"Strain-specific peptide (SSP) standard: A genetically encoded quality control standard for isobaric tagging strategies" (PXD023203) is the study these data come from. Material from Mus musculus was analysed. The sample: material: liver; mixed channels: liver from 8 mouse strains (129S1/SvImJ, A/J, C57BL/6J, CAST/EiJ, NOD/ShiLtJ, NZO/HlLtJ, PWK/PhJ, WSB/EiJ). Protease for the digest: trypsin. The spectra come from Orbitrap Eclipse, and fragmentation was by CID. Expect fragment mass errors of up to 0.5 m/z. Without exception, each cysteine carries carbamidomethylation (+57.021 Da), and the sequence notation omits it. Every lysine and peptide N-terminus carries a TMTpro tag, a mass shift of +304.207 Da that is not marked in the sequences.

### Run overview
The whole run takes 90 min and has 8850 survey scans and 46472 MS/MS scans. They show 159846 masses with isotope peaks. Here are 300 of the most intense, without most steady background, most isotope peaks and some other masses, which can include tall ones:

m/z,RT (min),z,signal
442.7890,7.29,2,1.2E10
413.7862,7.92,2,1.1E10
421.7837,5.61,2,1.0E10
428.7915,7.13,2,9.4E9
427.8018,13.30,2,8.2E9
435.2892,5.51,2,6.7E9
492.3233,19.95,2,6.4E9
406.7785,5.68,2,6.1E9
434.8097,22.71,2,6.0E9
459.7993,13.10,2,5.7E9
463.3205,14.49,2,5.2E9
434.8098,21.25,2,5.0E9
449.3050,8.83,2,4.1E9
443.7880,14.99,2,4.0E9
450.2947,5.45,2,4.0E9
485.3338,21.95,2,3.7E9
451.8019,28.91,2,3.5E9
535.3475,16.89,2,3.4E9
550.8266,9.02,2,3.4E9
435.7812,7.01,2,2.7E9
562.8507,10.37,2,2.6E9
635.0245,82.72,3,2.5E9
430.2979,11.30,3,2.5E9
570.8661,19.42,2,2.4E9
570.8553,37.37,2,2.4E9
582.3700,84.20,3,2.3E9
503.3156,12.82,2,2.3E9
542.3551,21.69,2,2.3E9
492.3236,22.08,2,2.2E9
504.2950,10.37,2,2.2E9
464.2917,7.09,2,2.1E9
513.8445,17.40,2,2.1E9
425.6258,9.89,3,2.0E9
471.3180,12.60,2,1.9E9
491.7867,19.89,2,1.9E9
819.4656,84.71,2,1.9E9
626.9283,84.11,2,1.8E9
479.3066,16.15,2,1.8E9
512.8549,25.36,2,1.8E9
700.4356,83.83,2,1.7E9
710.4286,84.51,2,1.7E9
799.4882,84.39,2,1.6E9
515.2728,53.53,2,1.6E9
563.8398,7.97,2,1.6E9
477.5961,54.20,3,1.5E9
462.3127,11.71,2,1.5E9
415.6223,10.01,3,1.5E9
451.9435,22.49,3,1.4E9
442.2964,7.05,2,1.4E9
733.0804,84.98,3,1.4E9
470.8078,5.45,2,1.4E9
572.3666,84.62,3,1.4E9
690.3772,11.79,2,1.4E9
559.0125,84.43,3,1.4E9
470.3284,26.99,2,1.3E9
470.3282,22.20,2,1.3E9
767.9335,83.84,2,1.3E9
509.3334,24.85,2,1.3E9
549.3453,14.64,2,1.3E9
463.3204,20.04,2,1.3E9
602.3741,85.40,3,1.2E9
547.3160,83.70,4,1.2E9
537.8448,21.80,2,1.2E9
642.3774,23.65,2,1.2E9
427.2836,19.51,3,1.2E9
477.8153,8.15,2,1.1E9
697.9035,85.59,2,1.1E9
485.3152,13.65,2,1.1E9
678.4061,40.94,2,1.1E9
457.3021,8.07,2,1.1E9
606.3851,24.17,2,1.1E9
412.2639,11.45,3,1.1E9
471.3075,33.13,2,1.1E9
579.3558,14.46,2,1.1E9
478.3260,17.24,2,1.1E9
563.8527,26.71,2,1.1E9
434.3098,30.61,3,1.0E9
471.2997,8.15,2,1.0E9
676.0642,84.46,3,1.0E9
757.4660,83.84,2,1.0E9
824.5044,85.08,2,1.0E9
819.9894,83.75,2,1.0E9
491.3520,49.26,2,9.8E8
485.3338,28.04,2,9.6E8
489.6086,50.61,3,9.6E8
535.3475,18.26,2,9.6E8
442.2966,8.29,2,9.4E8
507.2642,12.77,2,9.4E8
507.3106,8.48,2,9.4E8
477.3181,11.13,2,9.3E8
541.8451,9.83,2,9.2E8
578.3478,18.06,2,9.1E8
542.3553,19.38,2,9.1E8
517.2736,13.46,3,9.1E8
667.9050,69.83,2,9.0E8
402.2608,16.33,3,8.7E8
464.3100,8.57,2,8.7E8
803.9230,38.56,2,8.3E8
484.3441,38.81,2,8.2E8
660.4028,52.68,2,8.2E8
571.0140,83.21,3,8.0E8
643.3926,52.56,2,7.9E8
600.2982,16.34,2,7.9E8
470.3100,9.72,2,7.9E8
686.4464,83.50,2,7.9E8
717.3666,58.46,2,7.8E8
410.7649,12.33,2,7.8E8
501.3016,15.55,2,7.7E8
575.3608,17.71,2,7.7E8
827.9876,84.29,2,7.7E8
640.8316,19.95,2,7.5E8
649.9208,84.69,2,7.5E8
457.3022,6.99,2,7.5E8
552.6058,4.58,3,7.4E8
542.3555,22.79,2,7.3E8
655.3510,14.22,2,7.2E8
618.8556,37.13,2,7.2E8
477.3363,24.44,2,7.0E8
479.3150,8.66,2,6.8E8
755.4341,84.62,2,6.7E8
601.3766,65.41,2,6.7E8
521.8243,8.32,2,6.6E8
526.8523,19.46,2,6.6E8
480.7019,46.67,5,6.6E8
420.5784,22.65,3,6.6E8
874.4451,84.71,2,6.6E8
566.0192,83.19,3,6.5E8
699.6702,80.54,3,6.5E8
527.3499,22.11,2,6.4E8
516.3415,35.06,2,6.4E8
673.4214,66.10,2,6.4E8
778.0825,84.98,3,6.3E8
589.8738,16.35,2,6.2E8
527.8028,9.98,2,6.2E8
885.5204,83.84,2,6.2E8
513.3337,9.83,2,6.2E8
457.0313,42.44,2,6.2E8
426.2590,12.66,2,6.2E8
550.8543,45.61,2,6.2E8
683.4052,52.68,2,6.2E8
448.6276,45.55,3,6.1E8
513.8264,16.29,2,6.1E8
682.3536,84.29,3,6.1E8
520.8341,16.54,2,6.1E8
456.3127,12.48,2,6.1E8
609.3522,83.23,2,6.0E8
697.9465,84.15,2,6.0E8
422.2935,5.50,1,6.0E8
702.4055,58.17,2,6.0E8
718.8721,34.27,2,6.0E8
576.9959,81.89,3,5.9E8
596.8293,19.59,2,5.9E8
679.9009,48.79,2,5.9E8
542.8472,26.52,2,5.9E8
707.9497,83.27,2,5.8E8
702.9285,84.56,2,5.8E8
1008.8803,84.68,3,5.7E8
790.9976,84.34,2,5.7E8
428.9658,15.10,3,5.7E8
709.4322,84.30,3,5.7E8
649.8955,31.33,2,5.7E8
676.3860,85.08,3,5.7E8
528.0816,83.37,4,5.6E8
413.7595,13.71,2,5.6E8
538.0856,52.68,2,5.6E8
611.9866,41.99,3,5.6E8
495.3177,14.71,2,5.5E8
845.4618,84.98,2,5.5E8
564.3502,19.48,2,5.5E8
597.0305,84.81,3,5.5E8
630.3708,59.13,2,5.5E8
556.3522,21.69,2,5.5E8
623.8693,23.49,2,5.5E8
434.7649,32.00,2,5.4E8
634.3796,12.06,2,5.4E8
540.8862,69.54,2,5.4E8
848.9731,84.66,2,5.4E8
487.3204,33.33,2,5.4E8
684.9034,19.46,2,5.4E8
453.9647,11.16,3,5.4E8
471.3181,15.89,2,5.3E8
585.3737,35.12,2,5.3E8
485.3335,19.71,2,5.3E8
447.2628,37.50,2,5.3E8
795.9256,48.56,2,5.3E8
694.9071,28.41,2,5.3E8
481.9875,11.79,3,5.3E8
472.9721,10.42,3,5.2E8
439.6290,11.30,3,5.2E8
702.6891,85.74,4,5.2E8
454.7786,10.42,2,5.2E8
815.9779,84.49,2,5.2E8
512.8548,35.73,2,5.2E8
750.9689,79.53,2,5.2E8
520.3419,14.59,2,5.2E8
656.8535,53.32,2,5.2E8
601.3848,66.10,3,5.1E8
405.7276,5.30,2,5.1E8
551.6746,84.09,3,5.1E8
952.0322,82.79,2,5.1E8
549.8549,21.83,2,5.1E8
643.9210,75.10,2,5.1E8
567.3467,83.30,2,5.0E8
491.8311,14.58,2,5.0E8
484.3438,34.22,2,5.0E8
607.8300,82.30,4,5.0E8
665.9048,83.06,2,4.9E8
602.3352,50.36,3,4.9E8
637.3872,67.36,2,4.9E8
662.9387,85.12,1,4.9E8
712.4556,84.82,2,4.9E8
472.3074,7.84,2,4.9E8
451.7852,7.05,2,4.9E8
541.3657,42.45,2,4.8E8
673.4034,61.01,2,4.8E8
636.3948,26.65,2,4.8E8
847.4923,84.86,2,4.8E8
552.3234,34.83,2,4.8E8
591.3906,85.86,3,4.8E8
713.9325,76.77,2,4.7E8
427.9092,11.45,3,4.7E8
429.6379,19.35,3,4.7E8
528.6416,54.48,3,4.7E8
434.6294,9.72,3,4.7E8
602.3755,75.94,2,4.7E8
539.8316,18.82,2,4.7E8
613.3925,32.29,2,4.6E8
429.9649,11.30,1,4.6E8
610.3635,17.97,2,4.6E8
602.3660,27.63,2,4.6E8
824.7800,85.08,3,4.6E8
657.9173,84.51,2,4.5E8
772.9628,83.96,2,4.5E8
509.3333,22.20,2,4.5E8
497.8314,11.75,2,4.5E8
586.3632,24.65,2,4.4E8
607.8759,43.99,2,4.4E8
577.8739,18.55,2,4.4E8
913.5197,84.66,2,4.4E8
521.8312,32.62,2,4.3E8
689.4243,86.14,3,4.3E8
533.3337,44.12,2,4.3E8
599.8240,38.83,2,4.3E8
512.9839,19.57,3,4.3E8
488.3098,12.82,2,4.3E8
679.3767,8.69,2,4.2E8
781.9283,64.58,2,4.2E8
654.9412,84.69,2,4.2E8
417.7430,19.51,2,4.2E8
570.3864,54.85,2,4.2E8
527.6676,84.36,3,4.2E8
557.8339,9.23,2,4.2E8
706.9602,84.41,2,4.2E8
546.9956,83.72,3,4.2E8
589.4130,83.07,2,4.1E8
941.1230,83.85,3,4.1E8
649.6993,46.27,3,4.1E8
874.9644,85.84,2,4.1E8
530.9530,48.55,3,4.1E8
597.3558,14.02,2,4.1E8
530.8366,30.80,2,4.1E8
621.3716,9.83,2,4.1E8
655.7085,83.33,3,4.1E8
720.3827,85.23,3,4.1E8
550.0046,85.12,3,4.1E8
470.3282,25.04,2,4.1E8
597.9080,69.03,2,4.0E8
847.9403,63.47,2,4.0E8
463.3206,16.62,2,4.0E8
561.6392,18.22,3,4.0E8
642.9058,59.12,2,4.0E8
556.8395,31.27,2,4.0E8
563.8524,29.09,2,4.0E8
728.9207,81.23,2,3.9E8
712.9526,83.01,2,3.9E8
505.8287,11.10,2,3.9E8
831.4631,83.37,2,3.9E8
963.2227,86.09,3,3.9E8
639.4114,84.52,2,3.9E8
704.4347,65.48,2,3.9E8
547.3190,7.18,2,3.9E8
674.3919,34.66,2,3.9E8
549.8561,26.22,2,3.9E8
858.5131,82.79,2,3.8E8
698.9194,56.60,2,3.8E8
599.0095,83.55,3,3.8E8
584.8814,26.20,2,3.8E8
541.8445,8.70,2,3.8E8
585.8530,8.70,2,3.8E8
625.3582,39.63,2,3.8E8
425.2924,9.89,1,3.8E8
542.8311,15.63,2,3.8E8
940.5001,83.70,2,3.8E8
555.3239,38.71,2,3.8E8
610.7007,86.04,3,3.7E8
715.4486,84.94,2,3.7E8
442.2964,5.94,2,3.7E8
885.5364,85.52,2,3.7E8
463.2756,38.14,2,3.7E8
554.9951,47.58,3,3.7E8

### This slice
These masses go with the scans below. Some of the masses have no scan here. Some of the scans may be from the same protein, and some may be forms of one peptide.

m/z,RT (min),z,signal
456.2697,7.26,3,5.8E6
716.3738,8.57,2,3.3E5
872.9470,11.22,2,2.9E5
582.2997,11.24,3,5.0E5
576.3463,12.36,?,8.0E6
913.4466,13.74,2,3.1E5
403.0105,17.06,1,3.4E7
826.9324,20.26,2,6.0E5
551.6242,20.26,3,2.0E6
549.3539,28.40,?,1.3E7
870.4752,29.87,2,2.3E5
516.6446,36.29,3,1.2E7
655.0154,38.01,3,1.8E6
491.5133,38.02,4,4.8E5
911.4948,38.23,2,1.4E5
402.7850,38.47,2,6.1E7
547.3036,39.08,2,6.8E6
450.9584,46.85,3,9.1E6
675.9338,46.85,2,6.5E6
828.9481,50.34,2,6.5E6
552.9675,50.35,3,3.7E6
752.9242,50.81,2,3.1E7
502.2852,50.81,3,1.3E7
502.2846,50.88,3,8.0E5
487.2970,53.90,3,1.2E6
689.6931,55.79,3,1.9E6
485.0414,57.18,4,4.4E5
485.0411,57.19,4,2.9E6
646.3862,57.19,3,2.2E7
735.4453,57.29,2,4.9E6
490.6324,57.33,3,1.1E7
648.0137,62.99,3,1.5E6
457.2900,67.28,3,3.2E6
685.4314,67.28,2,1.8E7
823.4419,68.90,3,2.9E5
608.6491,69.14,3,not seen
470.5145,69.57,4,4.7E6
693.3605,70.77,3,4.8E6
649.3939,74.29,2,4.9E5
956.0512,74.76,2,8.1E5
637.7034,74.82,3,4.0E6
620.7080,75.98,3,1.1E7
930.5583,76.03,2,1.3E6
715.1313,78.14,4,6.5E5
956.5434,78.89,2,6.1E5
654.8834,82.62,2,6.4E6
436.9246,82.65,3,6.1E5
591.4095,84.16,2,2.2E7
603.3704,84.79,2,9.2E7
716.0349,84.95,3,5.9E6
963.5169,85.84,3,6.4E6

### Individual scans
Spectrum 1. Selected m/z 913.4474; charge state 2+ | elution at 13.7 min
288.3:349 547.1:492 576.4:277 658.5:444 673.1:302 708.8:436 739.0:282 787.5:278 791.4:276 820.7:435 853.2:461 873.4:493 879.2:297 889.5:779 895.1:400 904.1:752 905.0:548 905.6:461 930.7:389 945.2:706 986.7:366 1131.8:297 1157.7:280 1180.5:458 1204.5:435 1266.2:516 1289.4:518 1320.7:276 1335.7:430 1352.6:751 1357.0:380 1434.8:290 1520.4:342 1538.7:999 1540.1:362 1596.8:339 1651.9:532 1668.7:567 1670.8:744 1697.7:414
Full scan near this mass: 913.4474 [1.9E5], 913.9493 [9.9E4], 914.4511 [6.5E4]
Interpreted peaks: y2 +LR 288.3, y8 889.5, y12 1320.7, y13 +N 1434.8, b10 1352.6, b12 +AD 1538.7, b13 +L 1651.9, b3-NH3 576.4, b5-H2O 791.4, p-H2O++ 904.1
Proposed peptide: SNSSEQSQAEADLR
Match confidence: highly likely
Protein: Cingulin-like protein 1 (Cgnl1, Q6AW69)

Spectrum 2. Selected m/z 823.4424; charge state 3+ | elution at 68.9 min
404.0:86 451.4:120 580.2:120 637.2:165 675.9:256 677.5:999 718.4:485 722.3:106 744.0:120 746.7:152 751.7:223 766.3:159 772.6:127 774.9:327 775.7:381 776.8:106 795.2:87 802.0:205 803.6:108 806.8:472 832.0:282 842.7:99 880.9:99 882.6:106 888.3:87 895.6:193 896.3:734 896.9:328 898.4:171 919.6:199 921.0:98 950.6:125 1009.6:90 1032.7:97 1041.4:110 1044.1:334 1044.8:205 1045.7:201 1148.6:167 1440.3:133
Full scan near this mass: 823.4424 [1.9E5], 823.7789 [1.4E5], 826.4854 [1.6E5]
Interpreted peaks: no ion series assigned
Proposed peptide: unassigned

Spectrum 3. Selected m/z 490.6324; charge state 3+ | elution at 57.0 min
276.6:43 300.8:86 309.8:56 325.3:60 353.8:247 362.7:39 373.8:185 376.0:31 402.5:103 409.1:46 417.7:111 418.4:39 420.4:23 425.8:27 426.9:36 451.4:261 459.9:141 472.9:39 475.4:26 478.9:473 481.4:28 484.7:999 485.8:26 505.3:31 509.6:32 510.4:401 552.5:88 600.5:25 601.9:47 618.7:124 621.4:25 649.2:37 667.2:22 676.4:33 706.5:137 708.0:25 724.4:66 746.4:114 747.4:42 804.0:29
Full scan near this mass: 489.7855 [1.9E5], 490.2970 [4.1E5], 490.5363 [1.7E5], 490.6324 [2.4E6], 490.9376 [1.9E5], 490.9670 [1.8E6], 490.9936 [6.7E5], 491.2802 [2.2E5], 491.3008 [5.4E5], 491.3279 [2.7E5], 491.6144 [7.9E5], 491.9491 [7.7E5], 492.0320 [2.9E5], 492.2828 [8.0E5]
Interpreted peaks: y1 +K 451.4, y2 +T 552.5, y4 +GD 724.4, y5++ +Q 426.9, b1 +L 418.4, b2 +S 505.3, b3 +L 618.7, b4 +Q 746.4, b4++ 373.8, b5++ +G 402.5, b6++ +D 459.9, b7++ +T 510.4, y4-H2O 706.5, y4-H2O++ 353.8, y5-H2O++ 417.7, b3-H2O 600.5, p-H2O+++ 484.7, b4 isotope 747.4
Proposed peptide: LSLQGDTK
Match confidence: almost certain
Protein: Carboxylesterase 1F (Ces1f, Q91WU0)

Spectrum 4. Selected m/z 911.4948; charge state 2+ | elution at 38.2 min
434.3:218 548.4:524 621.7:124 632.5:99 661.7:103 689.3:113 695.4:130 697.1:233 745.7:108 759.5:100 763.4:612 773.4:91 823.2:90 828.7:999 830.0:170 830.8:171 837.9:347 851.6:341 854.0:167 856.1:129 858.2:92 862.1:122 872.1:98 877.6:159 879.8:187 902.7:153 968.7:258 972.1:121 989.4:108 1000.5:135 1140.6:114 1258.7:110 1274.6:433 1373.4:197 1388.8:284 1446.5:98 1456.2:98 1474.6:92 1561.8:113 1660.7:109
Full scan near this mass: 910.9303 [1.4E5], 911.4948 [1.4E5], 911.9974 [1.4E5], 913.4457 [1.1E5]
Interpreted peaks: y2 +PK 548.4, y3 +L 661.7, y5 +SE 877.6, y10 1388.8, b1 +E 434.3, b4 +PQN 773.4, b9 1274.6, p-H2O++ 902.7
Proposed peptide: EPQNGDSELPK
Match confidence: more likely than not
Protein: Heat shock 70 kDa protein 13 (Hspa13, Q8BM72), if the peptide is right

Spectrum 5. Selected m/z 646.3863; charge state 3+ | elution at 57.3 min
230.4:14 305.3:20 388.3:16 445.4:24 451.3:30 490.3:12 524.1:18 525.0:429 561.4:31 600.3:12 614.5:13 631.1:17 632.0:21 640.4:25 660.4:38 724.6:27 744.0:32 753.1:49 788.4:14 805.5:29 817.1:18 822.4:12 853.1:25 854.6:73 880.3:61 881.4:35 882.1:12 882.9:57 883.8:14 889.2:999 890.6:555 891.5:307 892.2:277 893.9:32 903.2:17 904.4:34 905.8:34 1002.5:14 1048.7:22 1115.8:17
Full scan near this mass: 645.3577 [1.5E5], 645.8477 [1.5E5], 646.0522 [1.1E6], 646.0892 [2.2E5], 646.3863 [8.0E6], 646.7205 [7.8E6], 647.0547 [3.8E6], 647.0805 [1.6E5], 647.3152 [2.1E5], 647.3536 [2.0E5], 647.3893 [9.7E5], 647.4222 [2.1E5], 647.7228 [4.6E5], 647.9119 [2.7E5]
Interpreted peaks: y1 +K 451.3, y6 1048.7, y6++ 525.0, y10++ 724.6, b2 +GQ 490.3, b3 +A 561.4, b4 +V 660.4, b6++ +ND 445.4, b11++ 744.0, y4-NH3 805.5, p-H2O+++ 640.4
Proposed peptide: GQAVNDLITNRK
Match confidence: almost certain
Protein: Carboxylesterase 1F (Ces1f, Q91WU0)

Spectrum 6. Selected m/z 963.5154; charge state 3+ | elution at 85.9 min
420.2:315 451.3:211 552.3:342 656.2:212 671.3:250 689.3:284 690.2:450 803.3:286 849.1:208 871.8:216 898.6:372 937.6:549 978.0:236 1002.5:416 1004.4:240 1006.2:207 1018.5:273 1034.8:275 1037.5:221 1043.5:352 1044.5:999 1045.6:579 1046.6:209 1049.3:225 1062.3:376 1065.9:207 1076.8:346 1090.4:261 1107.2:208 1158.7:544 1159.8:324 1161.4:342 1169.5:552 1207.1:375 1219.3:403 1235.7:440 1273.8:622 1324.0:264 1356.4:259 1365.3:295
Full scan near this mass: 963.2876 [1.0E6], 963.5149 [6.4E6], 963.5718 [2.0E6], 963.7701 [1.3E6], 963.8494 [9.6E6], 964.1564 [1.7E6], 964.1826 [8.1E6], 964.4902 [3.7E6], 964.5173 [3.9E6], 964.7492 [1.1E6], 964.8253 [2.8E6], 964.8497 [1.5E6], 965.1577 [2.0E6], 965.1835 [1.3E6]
Interpreted peaks: y1 +K 451.3, y2 +T 552.3, y3 +H 689.3, y19++ 1207.1, b1 +D 420.2, b9 1273.8, b19++ 1169.5, y3-H2O 671.3, y16++ or b17++ 1044.5, y7 or b8 1158.7
Proposed peptide: DGPLNMILDDGGDLT(fo)NLIHTK
Match confidence: less likely
Protein: Adenosylhomocysteinase (Ahcy, P50247), if the peptide is right

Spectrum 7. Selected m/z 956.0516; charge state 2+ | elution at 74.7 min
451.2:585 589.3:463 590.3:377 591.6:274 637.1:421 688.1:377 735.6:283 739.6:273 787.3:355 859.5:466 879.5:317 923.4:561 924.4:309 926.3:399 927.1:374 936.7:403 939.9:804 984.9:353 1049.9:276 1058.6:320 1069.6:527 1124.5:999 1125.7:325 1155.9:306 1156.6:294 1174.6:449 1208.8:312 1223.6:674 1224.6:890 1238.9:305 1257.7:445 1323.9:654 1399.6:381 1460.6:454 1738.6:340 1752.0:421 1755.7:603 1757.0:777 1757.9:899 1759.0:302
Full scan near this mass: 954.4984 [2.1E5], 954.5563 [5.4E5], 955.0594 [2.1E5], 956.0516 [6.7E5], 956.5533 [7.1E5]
Interpreted peaks: y1 +K 451.2, y2 +W 637.1, y5 +GQT 923.4, y7 +SN 1124.5, y8 +V 1223.6, b3 +NGL 589.3, b4 +V 688.1, b5 +V 787.3, b11 1460.6, b9-NH3 1156.6, y5 isotope 924.4, y7 isotope 1125.7
Proposed peptide: NGLVVSNGQTWK
Match confidence: almost certain
Protein: Cytochrome P450 2J5 (Cyp2j5, O54749)

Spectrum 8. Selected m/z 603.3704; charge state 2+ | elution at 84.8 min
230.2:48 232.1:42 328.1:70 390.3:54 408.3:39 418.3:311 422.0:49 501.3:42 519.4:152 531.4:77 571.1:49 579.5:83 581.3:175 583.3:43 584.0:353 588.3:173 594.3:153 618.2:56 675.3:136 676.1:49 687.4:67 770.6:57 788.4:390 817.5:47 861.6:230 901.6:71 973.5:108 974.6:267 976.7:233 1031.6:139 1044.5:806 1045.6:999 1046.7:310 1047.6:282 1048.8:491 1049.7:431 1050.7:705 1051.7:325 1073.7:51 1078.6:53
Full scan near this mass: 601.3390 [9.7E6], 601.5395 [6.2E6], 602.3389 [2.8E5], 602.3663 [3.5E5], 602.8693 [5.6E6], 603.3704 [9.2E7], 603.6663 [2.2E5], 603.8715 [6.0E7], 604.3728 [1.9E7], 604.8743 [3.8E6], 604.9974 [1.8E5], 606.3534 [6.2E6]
Interpreted peaks: y2 +GR 232.1, y4 +WL 531.4, y5 +G 588.3, y6 +V 687.4, y7 +T 788.4, b1 +L 418.3, b2 +T 519.4, b4 +VG 675.3, b5 +W 861.6, b6 +L 974.6, b7 +G 1031.6, y3-NH3 328.1, y7-H2O 770.6, b2-H2O 501.3, a1 390.3, p-H2O++ 594.3
Proposed peptide: LTVGWLGR
Match confidence: almost certain
Protein: Histidine ammonia-lyase (Hal, P35492)

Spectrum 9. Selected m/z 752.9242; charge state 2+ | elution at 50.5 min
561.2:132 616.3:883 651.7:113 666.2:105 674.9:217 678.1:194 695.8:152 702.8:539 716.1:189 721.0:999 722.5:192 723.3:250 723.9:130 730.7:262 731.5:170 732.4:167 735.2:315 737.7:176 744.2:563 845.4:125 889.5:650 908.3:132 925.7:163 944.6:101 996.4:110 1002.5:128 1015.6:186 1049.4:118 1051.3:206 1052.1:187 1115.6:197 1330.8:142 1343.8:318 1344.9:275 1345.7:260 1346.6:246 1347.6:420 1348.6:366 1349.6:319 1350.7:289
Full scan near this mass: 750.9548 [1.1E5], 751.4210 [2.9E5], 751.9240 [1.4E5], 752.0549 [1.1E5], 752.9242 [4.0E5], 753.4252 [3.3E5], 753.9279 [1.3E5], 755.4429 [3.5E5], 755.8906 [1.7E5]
Interpreted peaks: y5 616.3, y6 +D 731.5, y7 +N 845.4, y8 +V 944.6, y9 +A 1015.6, b3 +GQA 561.2, b6 +VND 889.5, b7 +L 1002.5, b8 +I 1115.6, b10 +TN 1330.8, p-H2O++ 744.2
Proposed peptide: GQAVNDLITNR
Match confidence: almost certain
Protein: Carboxylesterase 1F (Ces1f, Q91WU0)

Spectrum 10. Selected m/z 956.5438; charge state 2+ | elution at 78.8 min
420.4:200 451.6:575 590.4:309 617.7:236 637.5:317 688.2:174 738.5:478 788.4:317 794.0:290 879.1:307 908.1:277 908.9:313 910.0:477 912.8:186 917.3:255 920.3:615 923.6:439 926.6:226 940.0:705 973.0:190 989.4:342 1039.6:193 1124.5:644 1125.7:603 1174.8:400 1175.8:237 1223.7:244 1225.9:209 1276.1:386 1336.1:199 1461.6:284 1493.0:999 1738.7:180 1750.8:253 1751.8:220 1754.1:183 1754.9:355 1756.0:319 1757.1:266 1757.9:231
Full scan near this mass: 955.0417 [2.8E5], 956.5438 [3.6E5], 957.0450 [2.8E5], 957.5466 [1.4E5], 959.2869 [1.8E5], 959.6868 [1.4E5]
Against scan 7, this peptide measures about 0.98 Da heavier. Recurring here: that scan's y1, y2, y5, y7 and y8.
Interpreted peaks: y1 +K 451.6, y2 +W 637.5, y3 +T 738.5, y5 +GQ 923.6, y7 +SN 1124.5, y8 +V 1223.7, y11 +GLV 1493.0, b1 +N(deam) 420.4, b3 +GL 590.4, b5 +VV 788.4, b9 1174.8, b9 isotope 1175.8
Proposed peptide: N(deam)GLVVSNGQTWK
Match confidence: almost certain
Protein: Cytochrome P450 2J5 (Cyp2j5, O54749)

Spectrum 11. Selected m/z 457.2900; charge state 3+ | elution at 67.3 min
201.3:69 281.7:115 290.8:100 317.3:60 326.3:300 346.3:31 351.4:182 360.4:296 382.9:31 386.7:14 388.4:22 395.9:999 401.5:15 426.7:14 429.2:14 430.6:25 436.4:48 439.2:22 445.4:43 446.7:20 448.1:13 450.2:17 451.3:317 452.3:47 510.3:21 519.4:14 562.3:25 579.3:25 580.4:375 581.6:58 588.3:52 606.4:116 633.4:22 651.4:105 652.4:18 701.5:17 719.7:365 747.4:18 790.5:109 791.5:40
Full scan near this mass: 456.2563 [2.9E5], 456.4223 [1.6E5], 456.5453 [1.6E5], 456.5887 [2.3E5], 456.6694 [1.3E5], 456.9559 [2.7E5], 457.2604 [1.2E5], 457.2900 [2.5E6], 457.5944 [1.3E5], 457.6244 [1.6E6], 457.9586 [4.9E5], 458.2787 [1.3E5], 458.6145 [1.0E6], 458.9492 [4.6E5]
Interpreted peaks: y1 +K 451.3, y2 +E 580.4, y2++ 290.8, y3 +A 651.4, y3++ 326.3, y4++ +I 382.9, b3 +LTS 606.4, b4++ +I 360.4, b5 +A 790.5, b5++ 395.9, y2-H2O 562.3, y3-H2O 633.4, b3-H2O 588.3, b4-H2O++ 351.4, y1 isotope 452.3, y2 isotope 581.6, y3 isotope 652.4, b5 isotope 791.5
Proposed peptide: LTSIAEK
Match confidence: almost certain
Protein: Histidine ammonia-lyase (Hal, P35492) (or a close relative)

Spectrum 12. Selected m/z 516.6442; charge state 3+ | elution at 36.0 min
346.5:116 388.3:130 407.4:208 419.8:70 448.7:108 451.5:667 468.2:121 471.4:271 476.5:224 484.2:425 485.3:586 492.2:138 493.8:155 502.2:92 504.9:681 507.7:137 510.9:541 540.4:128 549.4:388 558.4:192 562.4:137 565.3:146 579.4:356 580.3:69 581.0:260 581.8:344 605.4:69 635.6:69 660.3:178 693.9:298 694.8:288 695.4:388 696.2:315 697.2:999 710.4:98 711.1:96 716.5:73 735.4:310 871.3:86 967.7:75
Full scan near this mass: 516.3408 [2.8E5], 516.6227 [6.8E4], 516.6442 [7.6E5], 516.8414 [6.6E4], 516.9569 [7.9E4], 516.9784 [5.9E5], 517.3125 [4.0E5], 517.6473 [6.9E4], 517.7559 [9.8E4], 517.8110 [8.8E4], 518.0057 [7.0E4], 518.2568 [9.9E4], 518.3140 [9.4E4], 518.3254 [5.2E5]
Interpreted peaks: y1 +K 451.5, y2 +Q 579.4, y3 +H 716.5, y4++ +P 407.4, y6 +PG 967.7, y6++ 484.2, b1 +Y 468.2, b4 +LPG 735.4, b6++ +PH 485.3, b7++ +Q 549.4, y2-NH3 562.4, b3-H2O 660.3, b6-H2O++ 476.5, p-H2O+++ 510.9, y2 isotope 580.3
Proposed peptide: YLPGPHQK
Match confidence: almost certain
Protein: Cytochrome P450 2J5 (Cyp2j5, O54749)

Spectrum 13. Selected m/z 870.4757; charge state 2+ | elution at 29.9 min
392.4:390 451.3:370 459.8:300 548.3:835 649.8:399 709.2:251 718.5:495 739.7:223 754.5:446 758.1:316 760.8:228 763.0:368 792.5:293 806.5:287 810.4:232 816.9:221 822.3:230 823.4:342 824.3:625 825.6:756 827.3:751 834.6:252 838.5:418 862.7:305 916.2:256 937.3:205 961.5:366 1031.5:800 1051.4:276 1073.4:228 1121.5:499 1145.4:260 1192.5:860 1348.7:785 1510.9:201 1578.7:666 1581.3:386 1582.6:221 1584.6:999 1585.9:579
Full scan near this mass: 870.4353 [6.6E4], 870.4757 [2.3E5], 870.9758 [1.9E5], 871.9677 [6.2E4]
Interpreted peaks: y1 +K 451.3, y4 +NSG 709.2, y5 +D 824.3, y6 +I 937.3, y7 +N 1051.4, y10 +PAE 1348.7, b1 +S 392.4, b7 1031.5, b8 +N 1145.4
Proposed peptide: SPAENIDNSGK
Match confidence: almost certain
Protein: Ankycorbin (Rai14, Q9EP71)

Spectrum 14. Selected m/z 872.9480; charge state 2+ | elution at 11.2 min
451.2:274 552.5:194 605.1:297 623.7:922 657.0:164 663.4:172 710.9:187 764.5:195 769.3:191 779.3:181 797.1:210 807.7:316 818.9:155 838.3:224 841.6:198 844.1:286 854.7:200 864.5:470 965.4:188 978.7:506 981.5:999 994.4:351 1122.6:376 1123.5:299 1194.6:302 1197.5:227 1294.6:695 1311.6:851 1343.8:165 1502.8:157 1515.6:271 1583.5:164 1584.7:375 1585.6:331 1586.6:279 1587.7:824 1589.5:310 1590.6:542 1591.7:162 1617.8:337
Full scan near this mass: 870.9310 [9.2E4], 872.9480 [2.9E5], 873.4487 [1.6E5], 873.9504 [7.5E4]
Interpreted peaks: y1 +K 451.2, y2 +T 552.5, y3 +A 623.7, y6 +NED 981.5, y8 +TD 1197.5, y10 +GG 1311.6, b5 764.5, b8 +NED 1122.6, b10 +AT 1294.6, b8 isotope 1123.5
Proposed peptide: EGGTDNEDATK
Match confidence: almost certain
Protein: Cingulin-like protein 1 (Cgnl1, Q6AW69)

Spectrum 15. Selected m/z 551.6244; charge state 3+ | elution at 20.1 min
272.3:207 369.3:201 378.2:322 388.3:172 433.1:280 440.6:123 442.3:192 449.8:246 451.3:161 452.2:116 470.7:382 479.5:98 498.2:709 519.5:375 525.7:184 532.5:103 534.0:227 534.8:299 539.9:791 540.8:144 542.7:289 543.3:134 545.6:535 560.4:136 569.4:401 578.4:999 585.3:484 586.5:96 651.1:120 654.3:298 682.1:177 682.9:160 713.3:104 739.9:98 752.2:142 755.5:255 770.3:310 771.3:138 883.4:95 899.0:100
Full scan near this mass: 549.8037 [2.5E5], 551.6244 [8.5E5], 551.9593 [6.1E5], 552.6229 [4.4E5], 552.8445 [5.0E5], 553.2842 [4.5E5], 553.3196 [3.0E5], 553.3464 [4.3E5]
Interpreted peaks: y2 +PR 272.3, y4 +PE 498.2, y5 +S 585.3, y6 +Q 713.3, y7 +G 770.3, y8++ +Q 449.8, b3 +VSY 654.3, b4 +T 755.5, b5 +Q 883.4, b6++ +G 470.7, b7++ +Q 534.8, b8++ +S 578.4, b11++ +PEP 739.9, b8-H2O++ 569.4, p-H2O+++ 545.6, y7 isotope 771.3
Proposed peptide: VSYTQGQSPEPR
Match confidence: almost certain
Protein: UPF0598 protein C8orf82 homolog (Q8VE95)

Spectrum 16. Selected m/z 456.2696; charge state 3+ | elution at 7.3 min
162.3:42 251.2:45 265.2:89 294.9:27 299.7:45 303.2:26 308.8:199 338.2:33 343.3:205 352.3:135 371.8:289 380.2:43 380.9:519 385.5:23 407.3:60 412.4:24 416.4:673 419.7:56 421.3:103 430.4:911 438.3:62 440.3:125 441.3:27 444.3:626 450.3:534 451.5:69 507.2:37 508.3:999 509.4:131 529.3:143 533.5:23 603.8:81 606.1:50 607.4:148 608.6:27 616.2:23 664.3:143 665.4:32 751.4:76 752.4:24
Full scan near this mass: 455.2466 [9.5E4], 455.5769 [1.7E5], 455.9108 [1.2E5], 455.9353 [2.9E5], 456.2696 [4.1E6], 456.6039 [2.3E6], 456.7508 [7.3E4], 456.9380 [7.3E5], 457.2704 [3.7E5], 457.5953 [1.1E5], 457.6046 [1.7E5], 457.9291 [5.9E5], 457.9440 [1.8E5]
Interpreted peaks: y2 +GK 508.3, y3 +V 607.4, y4 +G 664.3, y5 +S 751.4, y6++ +S 419.7, b2 +SH 529.3, b2++ 265.2, b3 +S 616.2, b3++ 308.8, b4++ +S 352.3, b5++ +G 380.9, b6++ +V 430.4, b4-H2O++ 343.3, b5-H2O++ 371.8, b6-H2O++ 421.3, p-H2O+++ 450.3, y2 isotope 509.4, y4 isotope 665.4, y5 isotope 752.4
Proposed peptide: SHSSGVGK
Match confidence: almost certain
Protein: Histidine ammonia-lyase (Hal, P35492)

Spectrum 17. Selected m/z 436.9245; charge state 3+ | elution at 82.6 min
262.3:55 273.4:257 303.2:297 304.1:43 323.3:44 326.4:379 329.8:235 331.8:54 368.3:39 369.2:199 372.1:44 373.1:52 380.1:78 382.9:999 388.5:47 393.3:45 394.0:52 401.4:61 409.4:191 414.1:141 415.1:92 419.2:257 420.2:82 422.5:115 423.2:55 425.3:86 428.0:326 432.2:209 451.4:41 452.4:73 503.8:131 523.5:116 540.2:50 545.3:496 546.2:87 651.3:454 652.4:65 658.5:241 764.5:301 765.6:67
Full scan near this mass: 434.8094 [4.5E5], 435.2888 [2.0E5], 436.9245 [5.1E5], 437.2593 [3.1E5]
Interpreted peaks: y2 +QR 303.2, y3 +E 432.2, y4 +I 545.3, y4++ 273.4, y5 +L 658.5, y5++ 329.8, y6++ +Q 394.0, b1 +F 452.4, b2 +A 523.5, b3 +Q 651.3, b3++ 326.4, b4 +L 764.5, b4++ 382.9, b6++ +IE 503.8, y4 isotope 546.2, b3 isotope 652.4, b4 isotope 765.6
Proposed peptide: FAQLIEQR
Match confidence: almost certain
Protein: Lysophosphatidic acid phosphatase type 6 (Acp6, Q8BP40)

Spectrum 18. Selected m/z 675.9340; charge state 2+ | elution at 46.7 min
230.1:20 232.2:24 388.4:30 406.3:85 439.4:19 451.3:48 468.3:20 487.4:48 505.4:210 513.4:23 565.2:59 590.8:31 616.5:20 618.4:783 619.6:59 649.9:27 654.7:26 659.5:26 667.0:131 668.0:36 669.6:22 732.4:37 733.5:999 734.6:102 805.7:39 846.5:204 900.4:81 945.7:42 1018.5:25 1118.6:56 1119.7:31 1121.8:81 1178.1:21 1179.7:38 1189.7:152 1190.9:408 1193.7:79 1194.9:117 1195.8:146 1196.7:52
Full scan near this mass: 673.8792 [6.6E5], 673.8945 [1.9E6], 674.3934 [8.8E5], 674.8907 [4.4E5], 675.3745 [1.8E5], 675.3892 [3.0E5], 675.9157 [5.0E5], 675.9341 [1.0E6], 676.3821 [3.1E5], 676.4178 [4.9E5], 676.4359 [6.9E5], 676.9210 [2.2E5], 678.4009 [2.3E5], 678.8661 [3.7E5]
Interpreted peaks: y1 +K 451.3, y2 +N 565.2, y4 +PA 733.5, y5 +I 846.5, y6 +V 945.7, b1 +T 406.3, b2 +V 505.4, b3 +I 618.4, b6 +PAN 900.4, b2-H2O 487.4, p-H2O++ 667.0, b3 isotope 619.6, y4 isotope 734.6
Proposed peptide: TVIPANK
Match confidence: almost certain
Protein: Histidine ammonia-lyase (Hal, P35492)

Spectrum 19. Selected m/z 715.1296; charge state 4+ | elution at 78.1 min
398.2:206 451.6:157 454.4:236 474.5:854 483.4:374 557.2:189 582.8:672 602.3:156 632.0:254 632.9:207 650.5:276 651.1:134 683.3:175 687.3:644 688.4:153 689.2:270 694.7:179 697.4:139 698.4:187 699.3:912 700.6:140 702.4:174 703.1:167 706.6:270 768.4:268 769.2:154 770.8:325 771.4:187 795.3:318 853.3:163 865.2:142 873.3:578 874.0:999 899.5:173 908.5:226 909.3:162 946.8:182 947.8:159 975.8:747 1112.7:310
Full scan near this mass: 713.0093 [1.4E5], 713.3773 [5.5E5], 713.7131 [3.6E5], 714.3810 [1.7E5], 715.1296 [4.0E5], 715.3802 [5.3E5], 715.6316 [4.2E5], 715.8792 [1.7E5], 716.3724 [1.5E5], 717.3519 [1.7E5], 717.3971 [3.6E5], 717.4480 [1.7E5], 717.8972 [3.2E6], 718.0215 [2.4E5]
Interpreted peaks: y5 687.3, y9+++ 474.5, y10++ +N(deam) 768.4, y12++ +PI 873.3, y12+++ 582.8, y13++ +M(ox) 946.8, y13+++ 632.0, y14++ +G 975.8, b4 795.3, b5 +L 908.5, b6++ +G 483.4, b7 +M(ox) 1112.7, y5 isotope 688.4
Proposed peptide: QAQYLGM(ox)PIN(deam)GPFKPDHYR
Match confidence: more likely than not
Protein: Adenosylhomocysteinase (Ahcy, P50247), if the peptide is right

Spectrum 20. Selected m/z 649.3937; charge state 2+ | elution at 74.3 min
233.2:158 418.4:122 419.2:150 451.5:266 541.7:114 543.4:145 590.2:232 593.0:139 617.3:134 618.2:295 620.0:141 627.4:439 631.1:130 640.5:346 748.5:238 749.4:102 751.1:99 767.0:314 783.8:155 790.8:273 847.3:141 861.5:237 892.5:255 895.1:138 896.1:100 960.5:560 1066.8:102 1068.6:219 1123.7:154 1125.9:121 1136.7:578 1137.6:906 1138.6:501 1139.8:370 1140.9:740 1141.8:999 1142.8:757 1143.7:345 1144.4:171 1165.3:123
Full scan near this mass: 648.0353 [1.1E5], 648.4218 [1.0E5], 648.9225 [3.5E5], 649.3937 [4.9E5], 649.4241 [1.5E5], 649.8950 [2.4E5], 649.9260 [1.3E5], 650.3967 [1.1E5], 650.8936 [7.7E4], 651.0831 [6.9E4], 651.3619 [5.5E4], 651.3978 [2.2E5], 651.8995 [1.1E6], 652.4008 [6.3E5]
Interpreted peaks: y8 892.5, b5 748.5, b6 +L 861.5, b7 +V 960.5, b8 +Y 1123.7, y3-H2O 419.2, p-H2O++ 640.5, b5 isotope 749.4
Proposed peptide: TAITGLVYR
Match confidence: highly likely
Protein: ATP-binding cassette sub-family C member 6 (Abcc6, Q9R1S7)

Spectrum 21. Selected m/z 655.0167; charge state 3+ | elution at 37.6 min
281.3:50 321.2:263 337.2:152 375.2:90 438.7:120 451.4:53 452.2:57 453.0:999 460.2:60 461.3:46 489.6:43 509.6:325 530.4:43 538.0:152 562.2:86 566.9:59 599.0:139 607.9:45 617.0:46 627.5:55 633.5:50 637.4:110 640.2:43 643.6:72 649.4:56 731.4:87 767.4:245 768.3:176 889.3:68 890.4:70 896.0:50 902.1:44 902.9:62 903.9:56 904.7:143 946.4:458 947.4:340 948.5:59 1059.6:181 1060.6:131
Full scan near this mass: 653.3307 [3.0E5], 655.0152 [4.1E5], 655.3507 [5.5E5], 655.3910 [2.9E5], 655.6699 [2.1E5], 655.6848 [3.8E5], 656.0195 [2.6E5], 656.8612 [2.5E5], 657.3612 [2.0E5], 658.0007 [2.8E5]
Interpreted peaks: y6 731.4, y8 +GT 889.3, y9 +G 946.4, y10 +I 1059.6, y10++ 530.4, y11++ +H 599.0, b4 767.4, b5++ +H 453.0, b6++ +I 509.6, b7++ +G 538.0, b9++ +GT 617.0, b9-H2O++ 607.9, y9 isotope 947.4, y10 isotope 1060.6
Proposed peptide: EGYLHIGGTTQQAQR
Match confidence: highly likely
Protein: Carboxylesterase 1F (Ces1f, Q91WU0)

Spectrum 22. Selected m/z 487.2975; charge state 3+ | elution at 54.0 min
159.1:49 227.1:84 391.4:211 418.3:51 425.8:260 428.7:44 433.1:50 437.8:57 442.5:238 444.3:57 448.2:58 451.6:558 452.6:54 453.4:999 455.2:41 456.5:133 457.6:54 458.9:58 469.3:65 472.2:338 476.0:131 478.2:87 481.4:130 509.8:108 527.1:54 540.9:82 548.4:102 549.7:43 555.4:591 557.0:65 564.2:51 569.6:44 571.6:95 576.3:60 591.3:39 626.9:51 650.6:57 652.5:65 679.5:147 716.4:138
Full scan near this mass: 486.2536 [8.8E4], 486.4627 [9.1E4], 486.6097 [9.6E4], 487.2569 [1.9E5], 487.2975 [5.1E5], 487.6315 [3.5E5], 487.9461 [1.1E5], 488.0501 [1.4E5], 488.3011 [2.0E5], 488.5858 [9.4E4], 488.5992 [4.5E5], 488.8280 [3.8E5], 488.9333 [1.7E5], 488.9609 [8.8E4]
Interpreted peaks: y1 +K 451.6, y3 +DI 679.5, y5++ +PE 453.4, y6++ +L 509.8, b1 +H 442.5, b2 +L 555.4, b3 +P 652.5, b4++ +E 391.4, p-H2O+++ 481.4, y1 isotope 452.6
Proposed peptide: HLPEDIK
Match confidence: almost certain
Protein: Protein FAM13B (Fam13b, Q8K2H3)

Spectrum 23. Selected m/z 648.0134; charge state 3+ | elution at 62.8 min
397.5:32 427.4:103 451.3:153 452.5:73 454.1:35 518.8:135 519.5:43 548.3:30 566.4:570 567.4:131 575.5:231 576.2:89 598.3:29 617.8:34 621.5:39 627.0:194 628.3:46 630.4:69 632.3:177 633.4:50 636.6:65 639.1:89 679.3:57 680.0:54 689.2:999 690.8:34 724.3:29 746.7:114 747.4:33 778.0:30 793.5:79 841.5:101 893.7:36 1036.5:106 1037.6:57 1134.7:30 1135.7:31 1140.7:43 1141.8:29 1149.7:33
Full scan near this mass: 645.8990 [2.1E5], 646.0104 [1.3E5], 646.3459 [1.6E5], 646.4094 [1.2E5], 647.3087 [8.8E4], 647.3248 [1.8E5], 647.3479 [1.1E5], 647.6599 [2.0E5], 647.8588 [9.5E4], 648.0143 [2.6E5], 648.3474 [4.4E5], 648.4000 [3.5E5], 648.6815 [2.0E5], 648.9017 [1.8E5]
Interpreted peaks: y1 +K 451.3, y2 +S(fo) 566.4, y4 +NL 793.5, y9++ 690.8, b7 1036.5, b8 +I 1149.7, b8++ 575.5, b9++ +N 632.3, b10++ +L 689.2, y2-H2O 548.3, b10-H2O++ 680.0, b7++ or y6++ 518.8, b11++ or y11-NH3++ 746.7, y2 isotope 567.4, b7 isotope 1037.6
Proposed peptide: EGASEEEINLS(fo)K
Match confidence: highly likely
Protein: Carboxylesterase 1F (Ces1f, Q91WU0) (or a close relative)

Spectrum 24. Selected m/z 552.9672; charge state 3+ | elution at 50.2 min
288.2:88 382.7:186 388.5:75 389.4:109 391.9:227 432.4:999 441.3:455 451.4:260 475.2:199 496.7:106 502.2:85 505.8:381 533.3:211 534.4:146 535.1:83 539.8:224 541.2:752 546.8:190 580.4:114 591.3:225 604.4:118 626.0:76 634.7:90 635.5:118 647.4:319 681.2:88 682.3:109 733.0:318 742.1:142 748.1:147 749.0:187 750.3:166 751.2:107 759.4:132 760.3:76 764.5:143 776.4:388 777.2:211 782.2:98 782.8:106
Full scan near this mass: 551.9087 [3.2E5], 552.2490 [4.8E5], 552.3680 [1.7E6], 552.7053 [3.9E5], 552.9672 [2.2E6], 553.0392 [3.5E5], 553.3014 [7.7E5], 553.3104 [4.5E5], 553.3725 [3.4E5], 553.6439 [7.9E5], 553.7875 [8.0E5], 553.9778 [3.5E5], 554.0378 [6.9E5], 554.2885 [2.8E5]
Interpreted peaks: y2 +IR 288.2, y5 +GST 533.3, y6 +N 647.4, y7 +E 776.4, y7++ 388.5, b6++ 441.3, b7++ +E 505.8, b9++ +NG 591.3, b12++ +STI 742.1, y7-NH3 759.4, b6-H2O++ 432.4, b10-H2O++ 626.0, b12-H2O++ 733.0, y7-NH3 isotope 760.3, y7 isotope 777.2
Proposed peptide: SAAFTVENGSTIR
Match confidence: almost certain
Protein: Kynurenine/alpha-aminoadipate aminotransferase, mitochondrial (Aadat, Q9WVM8)

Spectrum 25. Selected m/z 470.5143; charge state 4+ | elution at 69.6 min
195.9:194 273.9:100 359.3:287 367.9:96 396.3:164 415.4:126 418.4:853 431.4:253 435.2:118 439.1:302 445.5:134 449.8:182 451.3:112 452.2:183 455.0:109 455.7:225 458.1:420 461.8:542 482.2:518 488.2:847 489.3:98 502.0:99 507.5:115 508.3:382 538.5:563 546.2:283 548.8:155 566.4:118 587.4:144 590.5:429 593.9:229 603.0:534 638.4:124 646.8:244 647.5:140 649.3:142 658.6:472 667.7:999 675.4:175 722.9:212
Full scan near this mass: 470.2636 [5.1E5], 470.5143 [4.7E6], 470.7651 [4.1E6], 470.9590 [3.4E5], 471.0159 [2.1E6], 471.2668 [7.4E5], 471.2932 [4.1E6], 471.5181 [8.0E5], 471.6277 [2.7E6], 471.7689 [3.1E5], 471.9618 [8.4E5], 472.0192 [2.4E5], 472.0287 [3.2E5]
Interpreted peaks: y3 +AIR 359.3, y5 +VE 587.4, y9++ 538.5, y10++ +E 603.0, y11++ +E 667.7, y11+++ 445.5, b1 +I 418.4, b2 +Q 546.2, b3 +E 675.4, b7++ 590.5, b8++ +L 646.8
Proposed peptide: IQEETHHLVEAIR
Match confidence: almost certain
Protein: Cytochrome P450 2J5 (Cyp2j5, O54749)

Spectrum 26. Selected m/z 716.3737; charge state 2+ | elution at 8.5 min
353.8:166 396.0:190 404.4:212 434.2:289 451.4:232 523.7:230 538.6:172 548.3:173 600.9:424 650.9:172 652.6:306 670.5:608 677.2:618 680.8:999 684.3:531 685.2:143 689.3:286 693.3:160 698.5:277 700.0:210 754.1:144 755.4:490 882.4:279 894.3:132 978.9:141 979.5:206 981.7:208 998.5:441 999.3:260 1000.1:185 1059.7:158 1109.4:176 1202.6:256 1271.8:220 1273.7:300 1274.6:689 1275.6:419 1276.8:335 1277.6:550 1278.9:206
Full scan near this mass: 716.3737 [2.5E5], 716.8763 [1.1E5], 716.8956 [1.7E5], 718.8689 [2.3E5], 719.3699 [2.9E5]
Interpreted peaks: y1 +K 451.4, y2 +S 538.6, y3 +C 698.5, y4 +G 755.4, y7 +GGE 998.5, b1 +E 434.2, b3 +GG 548.3, b4 +E 677.2, b6 +GC 894.3, y7 isotope 999.3
Proposed peptide: EGGEGCSK
Match confidence: almost certain
Protein: 17S U2 SnRNP complex component HTATSF1 (Htatsf1, Q8BGC0)

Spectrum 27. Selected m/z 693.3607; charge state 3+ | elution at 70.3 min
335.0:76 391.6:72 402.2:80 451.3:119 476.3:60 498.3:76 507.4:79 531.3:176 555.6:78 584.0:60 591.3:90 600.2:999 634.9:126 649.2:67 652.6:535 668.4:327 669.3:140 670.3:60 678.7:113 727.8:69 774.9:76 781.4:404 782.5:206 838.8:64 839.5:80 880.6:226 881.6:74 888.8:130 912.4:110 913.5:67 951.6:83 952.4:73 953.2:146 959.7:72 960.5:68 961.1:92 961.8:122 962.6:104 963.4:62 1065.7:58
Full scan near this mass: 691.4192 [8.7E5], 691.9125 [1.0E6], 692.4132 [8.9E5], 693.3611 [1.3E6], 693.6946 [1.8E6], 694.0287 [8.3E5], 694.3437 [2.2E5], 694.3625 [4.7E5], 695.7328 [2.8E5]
Interpreted peaks: y3 +VQR 402.2, y4 +E 531.3, y5 +H 668.4, y6 +I 781.4, y7 +V 880.6, y8 +A 951.6, y9 +N 1065.7, y10++ +T 584.0, b5 912.4, b8++ +TNA 600.2, b11++ +VIH 774.9, b13++ +EV 888.8, y5 isotope 669.3, y6 isotope 782.5, y7 isotope 881.6, b5 isotope 913.5
Proposed peptide: ESMPYTNAVIHEVQR
Match confidence: almost certain
Protein: Cytochrome P450 2J5 (Cyp2j5, O54749) (or a close relative)

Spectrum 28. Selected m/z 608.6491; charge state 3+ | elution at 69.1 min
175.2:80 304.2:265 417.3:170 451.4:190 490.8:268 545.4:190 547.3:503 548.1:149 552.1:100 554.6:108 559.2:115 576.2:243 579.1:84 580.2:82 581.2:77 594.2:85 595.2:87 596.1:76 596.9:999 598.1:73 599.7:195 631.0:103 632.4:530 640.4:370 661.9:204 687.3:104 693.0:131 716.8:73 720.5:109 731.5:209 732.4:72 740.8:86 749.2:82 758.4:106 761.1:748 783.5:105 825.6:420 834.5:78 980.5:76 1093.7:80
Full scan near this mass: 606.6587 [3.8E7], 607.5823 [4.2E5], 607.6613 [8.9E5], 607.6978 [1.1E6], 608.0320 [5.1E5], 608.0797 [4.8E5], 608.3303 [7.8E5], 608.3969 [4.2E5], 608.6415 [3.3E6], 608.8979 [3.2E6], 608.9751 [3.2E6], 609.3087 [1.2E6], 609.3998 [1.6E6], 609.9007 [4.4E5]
Interpreted peaks: y1 +R 175.2, y2 +E 304.2, y3 +L 417.3, y4 +Q 545.4, y5 +S 632.4, y6 +V 731.5, y9++ +EEL 552.1, y10++ +S 595.2, b6 980.5, b6++ 490.8, b7 +L 1093.7, b7++ 547.3, b8++ +V 596.9, b9++ +S 640.4, b11++ +QL 761.1, b12++ +E 825.6, b5-NH3 834.5, y6 isotope 732.4
Proposed peptide: ENSSEELVSQLER
Match confidence: almost certain
Protein: ATP-binding cassette sub-family C member 6 (Abcc6, Q9R1S7)

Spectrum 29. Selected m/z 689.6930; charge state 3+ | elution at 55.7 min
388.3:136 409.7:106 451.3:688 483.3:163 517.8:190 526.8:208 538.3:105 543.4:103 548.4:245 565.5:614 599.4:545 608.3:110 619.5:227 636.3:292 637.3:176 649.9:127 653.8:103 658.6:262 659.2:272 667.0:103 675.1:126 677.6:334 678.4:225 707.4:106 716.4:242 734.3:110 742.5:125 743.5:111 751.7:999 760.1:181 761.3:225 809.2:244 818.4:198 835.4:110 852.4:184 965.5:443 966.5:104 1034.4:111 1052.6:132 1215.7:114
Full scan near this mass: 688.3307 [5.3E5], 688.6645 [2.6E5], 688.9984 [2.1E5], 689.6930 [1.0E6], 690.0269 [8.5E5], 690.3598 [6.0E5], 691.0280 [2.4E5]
Interpreted peaks: y1 +K 451.3, y2 +N 565.5, y3 +A 636.3, y5 +TD 852.4, y9++ 653.8, b3 +T(fo)GQ 619.5, b5 +AA 761.3, b6 +G 818.4, b7 +F 965.5, b7++ 483.3, b8 +S 1052.6, b8++ 526.8, b9 +Y 1215.7, b9++ 608.3, b10++ +T 659.2, b12++ +DA 751.7, y2-NH3 548.4, y5-NH3 835.4, b8-H2O++ 517.8, b9-H2O++ 599.4, b10-H2O++ 649.9, b11-H2O++ 707.4, b13++ or y13-NH3++ 809.2, b7 isotope 966.5
Proposed peptide: T(fo)GQAAGFSYTDANK
Match confidence: highly likely
Protein: Cytochrome c, somatic (Cycs, P62897)

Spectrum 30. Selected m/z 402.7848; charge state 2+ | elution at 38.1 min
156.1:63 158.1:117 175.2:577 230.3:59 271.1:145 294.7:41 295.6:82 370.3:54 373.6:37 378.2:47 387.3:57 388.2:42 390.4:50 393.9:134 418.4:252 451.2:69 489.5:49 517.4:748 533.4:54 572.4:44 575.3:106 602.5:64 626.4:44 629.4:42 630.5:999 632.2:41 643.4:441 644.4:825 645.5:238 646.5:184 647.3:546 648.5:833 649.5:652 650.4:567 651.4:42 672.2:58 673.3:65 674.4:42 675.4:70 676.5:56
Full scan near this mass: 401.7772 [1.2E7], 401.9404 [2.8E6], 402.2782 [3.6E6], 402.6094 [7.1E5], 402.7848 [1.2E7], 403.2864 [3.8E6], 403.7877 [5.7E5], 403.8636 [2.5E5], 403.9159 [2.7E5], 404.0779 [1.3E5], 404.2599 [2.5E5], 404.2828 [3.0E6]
Interpreted peaks: no ion series assigned
Proposed peptide: not identified

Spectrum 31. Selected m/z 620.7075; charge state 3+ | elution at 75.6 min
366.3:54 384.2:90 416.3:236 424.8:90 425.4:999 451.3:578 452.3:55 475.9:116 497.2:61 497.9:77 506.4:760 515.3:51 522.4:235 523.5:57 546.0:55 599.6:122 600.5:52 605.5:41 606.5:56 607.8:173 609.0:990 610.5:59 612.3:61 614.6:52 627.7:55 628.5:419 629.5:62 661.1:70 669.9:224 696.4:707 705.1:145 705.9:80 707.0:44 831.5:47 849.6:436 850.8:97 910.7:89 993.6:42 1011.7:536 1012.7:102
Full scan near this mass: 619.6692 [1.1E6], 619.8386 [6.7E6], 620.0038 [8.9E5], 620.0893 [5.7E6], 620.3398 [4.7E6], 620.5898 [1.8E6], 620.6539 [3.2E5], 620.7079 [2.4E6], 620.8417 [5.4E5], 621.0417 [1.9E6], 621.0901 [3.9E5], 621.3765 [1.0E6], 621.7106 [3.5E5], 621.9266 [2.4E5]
Interpreted peaks: y1 +K 451.3, y2 +A 522.4, y5 +PET 849.6, y5++ 425.4, y6++ +T 475.9, b2 +PL 515.3, b3 +L 628.5, b6 +PGQ 910.7, b7 +T 1011.7, b7++ 506.4, b10++ +PET 669.9, y3-H2O 605.5, y3-NH3 606.5, y5-H2O 831.5, b8-H2O++ 546.0, b10-H2O++ 661.1, b11-H2O++ 696.4, y1 isotope 452.3, y2 isotope 523.5, b3 isotope 629.5, b7 isotope 1012.7
Proposed peptide: PLLPGQTPETAK
Match confidence: almost certain
Protein: Protein NDRG2 (Ndrg2, Q9QYG0)

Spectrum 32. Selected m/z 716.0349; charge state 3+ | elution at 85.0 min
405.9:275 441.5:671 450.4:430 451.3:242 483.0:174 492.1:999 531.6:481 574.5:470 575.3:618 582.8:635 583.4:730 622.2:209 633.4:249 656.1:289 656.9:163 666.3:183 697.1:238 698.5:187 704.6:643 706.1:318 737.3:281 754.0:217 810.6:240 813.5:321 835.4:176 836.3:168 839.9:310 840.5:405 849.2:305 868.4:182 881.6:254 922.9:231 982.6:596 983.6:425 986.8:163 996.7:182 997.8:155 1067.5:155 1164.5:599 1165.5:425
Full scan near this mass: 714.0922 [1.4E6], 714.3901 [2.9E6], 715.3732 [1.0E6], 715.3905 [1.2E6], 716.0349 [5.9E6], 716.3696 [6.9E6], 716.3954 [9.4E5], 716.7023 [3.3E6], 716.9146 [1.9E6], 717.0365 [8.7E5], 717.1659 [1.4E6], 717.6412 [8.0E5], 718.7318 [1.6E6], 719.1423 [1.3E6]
Interpreted peaks: y3 +FQR 450.4, y5 +TA 622.2, y6 +D 737.3, y7 +M 868.4, y8 +Q 996.7, y9 +A 1067.5, y10 +P 1164.5, y10++ 582.8, y11++ +T 633.4, b5 810.6, b5++ 405.9, b6 +A 881.6, b7 +T 982.6, b13++ 813.5, b14++ +A 849.2, b15++ +F 922.9, b16++ +Q 986.8, b8-H2O++ 531.6, b12-H2O++ 754.0, b7 isotope 983.6, y10 isotope 1165.5
Proposed peptide: ASFSLATPAQMDTAFQR
Match confidence: almost certain
Protein: Kynurenine/alpha-aminoadipate aminotransferase, mitochondrial (Aadat, Q9WVM8)

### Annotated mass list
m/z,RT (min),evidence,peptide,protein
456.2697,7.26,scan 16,SHSSGVGK,Hal
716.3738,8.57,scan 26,EGGEGCSK,Htatsf1
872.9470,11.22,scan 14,EGGTDNEDATK,Cgnl1
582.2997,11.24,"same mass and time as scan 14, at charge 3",EGGTDNEDATK,Cgnl1
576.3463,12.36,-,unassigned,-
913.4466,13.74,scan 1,SNSSEQSQAEADLR,Cgnl1
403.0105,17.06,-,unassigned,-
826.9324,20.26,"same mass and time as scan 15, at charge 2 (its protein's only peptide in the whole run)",VSYTQGQSPEPR,UPF0598 protein C8orf82 homolog (Q8VE95) (rests on one peptide)
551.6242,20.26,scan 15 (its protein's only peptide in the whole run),VSYTQGQSPEPR,UPF0598 protein C8orf82 homolog (Q8VE95) (rests on one peptide)
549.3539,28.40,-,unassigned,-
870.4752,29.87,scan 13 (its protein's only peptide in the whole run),SPAENIDNSGK,Rai14 (rests on one peptide)
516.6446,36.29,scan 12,YLPGPHQK,Cyp2j5
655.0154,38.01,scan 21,EGYLHIGGTTQQAQR,Ces1f
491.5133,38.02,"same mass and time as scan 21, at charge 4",EGYLHIGGTTQQAQR,Ces1f
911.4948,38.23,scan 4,EPQNGDSELPK (uncertain),"Hspa13, if the peptide is right"
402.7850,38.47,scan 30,unassigned,-
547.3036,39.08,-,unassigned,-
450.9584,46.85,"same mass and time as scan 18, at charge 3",TVIPANK,Hal
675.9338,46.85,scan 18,TVIPANK,Hal
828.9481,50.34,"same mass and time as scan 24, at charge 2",SAAFTVENGSTIR,Aadat
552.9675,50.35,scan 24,SAAFTVENGSTIR,Aadat
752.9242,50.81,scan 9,GQAVNDLITNR,Ces1f
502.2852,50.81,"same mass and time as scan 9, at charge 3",GQAVNDLITNR,Ces1f
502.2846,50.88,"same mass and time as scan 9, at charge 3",GQAVNDLITNR,Ces1f
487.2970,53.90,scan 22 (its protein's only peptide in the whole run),HLPEDIK,Fam13b (rests on one peptide)
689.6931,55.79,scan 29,T(fo)GQAAGFSYTDANK,Cycs
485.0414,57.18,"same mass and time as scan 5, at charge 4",GQAVNDLITNRK,Ces1f
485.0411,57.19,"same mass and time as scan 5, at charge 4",GQAVNDLITNRK,Ces1f
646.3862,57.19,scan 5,GQAVNDLITNRK,Ces1f
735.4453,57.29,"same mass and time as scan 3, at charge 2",LSLQGDTK,Ces1f
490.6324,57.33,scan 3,LSLQGDTK,Ces1f
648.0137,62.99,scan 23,EGASEEEINLS(fo)K,Ces1f (or a close relative)
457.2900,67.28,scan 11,LTSIAEK,Hal (or a close relative)
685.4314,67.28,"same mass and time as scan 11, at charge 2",LTSIAEK,Hal (or a close relative)
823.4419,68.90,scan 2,unassigned,-
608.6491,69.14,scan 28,ENSSEELVSQLER,Abcc6
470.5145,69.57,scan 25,IQEETHHLVEAIR,Cyp2j5
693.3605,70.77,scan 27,ESMPYTNAVIHEVQR,Cyp2j5 (or a close relative)
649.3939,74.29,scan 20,TAITGLVYR,Abcc6
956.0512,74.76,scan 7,NGLVVSNGQTWK,Cyp2j5
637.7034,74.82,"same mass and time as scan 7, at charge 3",NGLVVSNGQTWK,Cyp2j5
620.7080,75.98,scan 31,PLLPGQTPETAK,Ndrg2
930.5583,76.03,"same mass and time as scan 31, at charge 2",PLLPGQTPETAK,Ndrg2
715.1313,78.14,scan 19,QAQYLGM(ox)PIN(deam)GPFKPDHYR (uncertain),"Ahcy, if the peptide is right"
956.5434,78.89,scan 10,N(deam)GLVVSNGQTWK,Cyp2j5
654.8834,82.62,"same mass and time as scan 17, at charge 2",FAQLIEQR,Acp6
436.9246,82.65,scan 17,FAQLIEQR,Acp6
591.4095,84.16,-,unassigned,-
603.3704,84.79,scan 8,LTVGWLGR,Hal
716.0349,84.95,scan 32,ASFSLATPAQMDTAFQR,Aadat
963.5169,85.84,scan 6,DGPLNMILDDGGDLT(fo)NLIHTK (only a guess),"Ahcy, if the peptide is right"

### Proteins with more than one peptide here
- Scans 1 and 14: 2 peptides of Cingulin-like protein 1 (Cgnl1, Q6AW69). These scans cover residues 561-571 and 806-819 of its 1297 residues.
- Scans 3, 5, 9, 21 and 23: 5 peptides of Carboxylesterase 1F (Ces1f, Q91WU0). These scans cover residues 94-105, 305-312, 481-492 and 522-536 of its 561 residues. 1 of the peptides could also come from a close relative.
- Scans 7, 10, 12, 25 and 27: 4 peptides of Cytochrome P450 2J5 (Cyp2j5, O54749). These scans cover residues 124-135, 159-171, 239-246 and 356-370 of its 501 residues. 1 of the peptides could also come from a close relative.
- Scans 8, 11, 16 and 18: 4 peptides of Histidine ammonia-lyase (Hal, P35492). These scans cover residues 22-29, 138-144, 176-182 and 193-200 of its 657 residues. 1 of the peptides could also come from a close relative.
- Scans 20 and 28: 2 peptides of ATP-binding cassette sub-family C member 6 (Abcc6, Q9R1S7). These scans cover residues 248-260 and 381-389 of its 1498 residues.
- Scans 24 and 32: 2 peptides of Kynurenine/alpha-aminoadipate aminotransferase, mitochondrial (Aadat, Q9WVM8). These scans cover residues 50-62 and 400-416 of its 425 residues.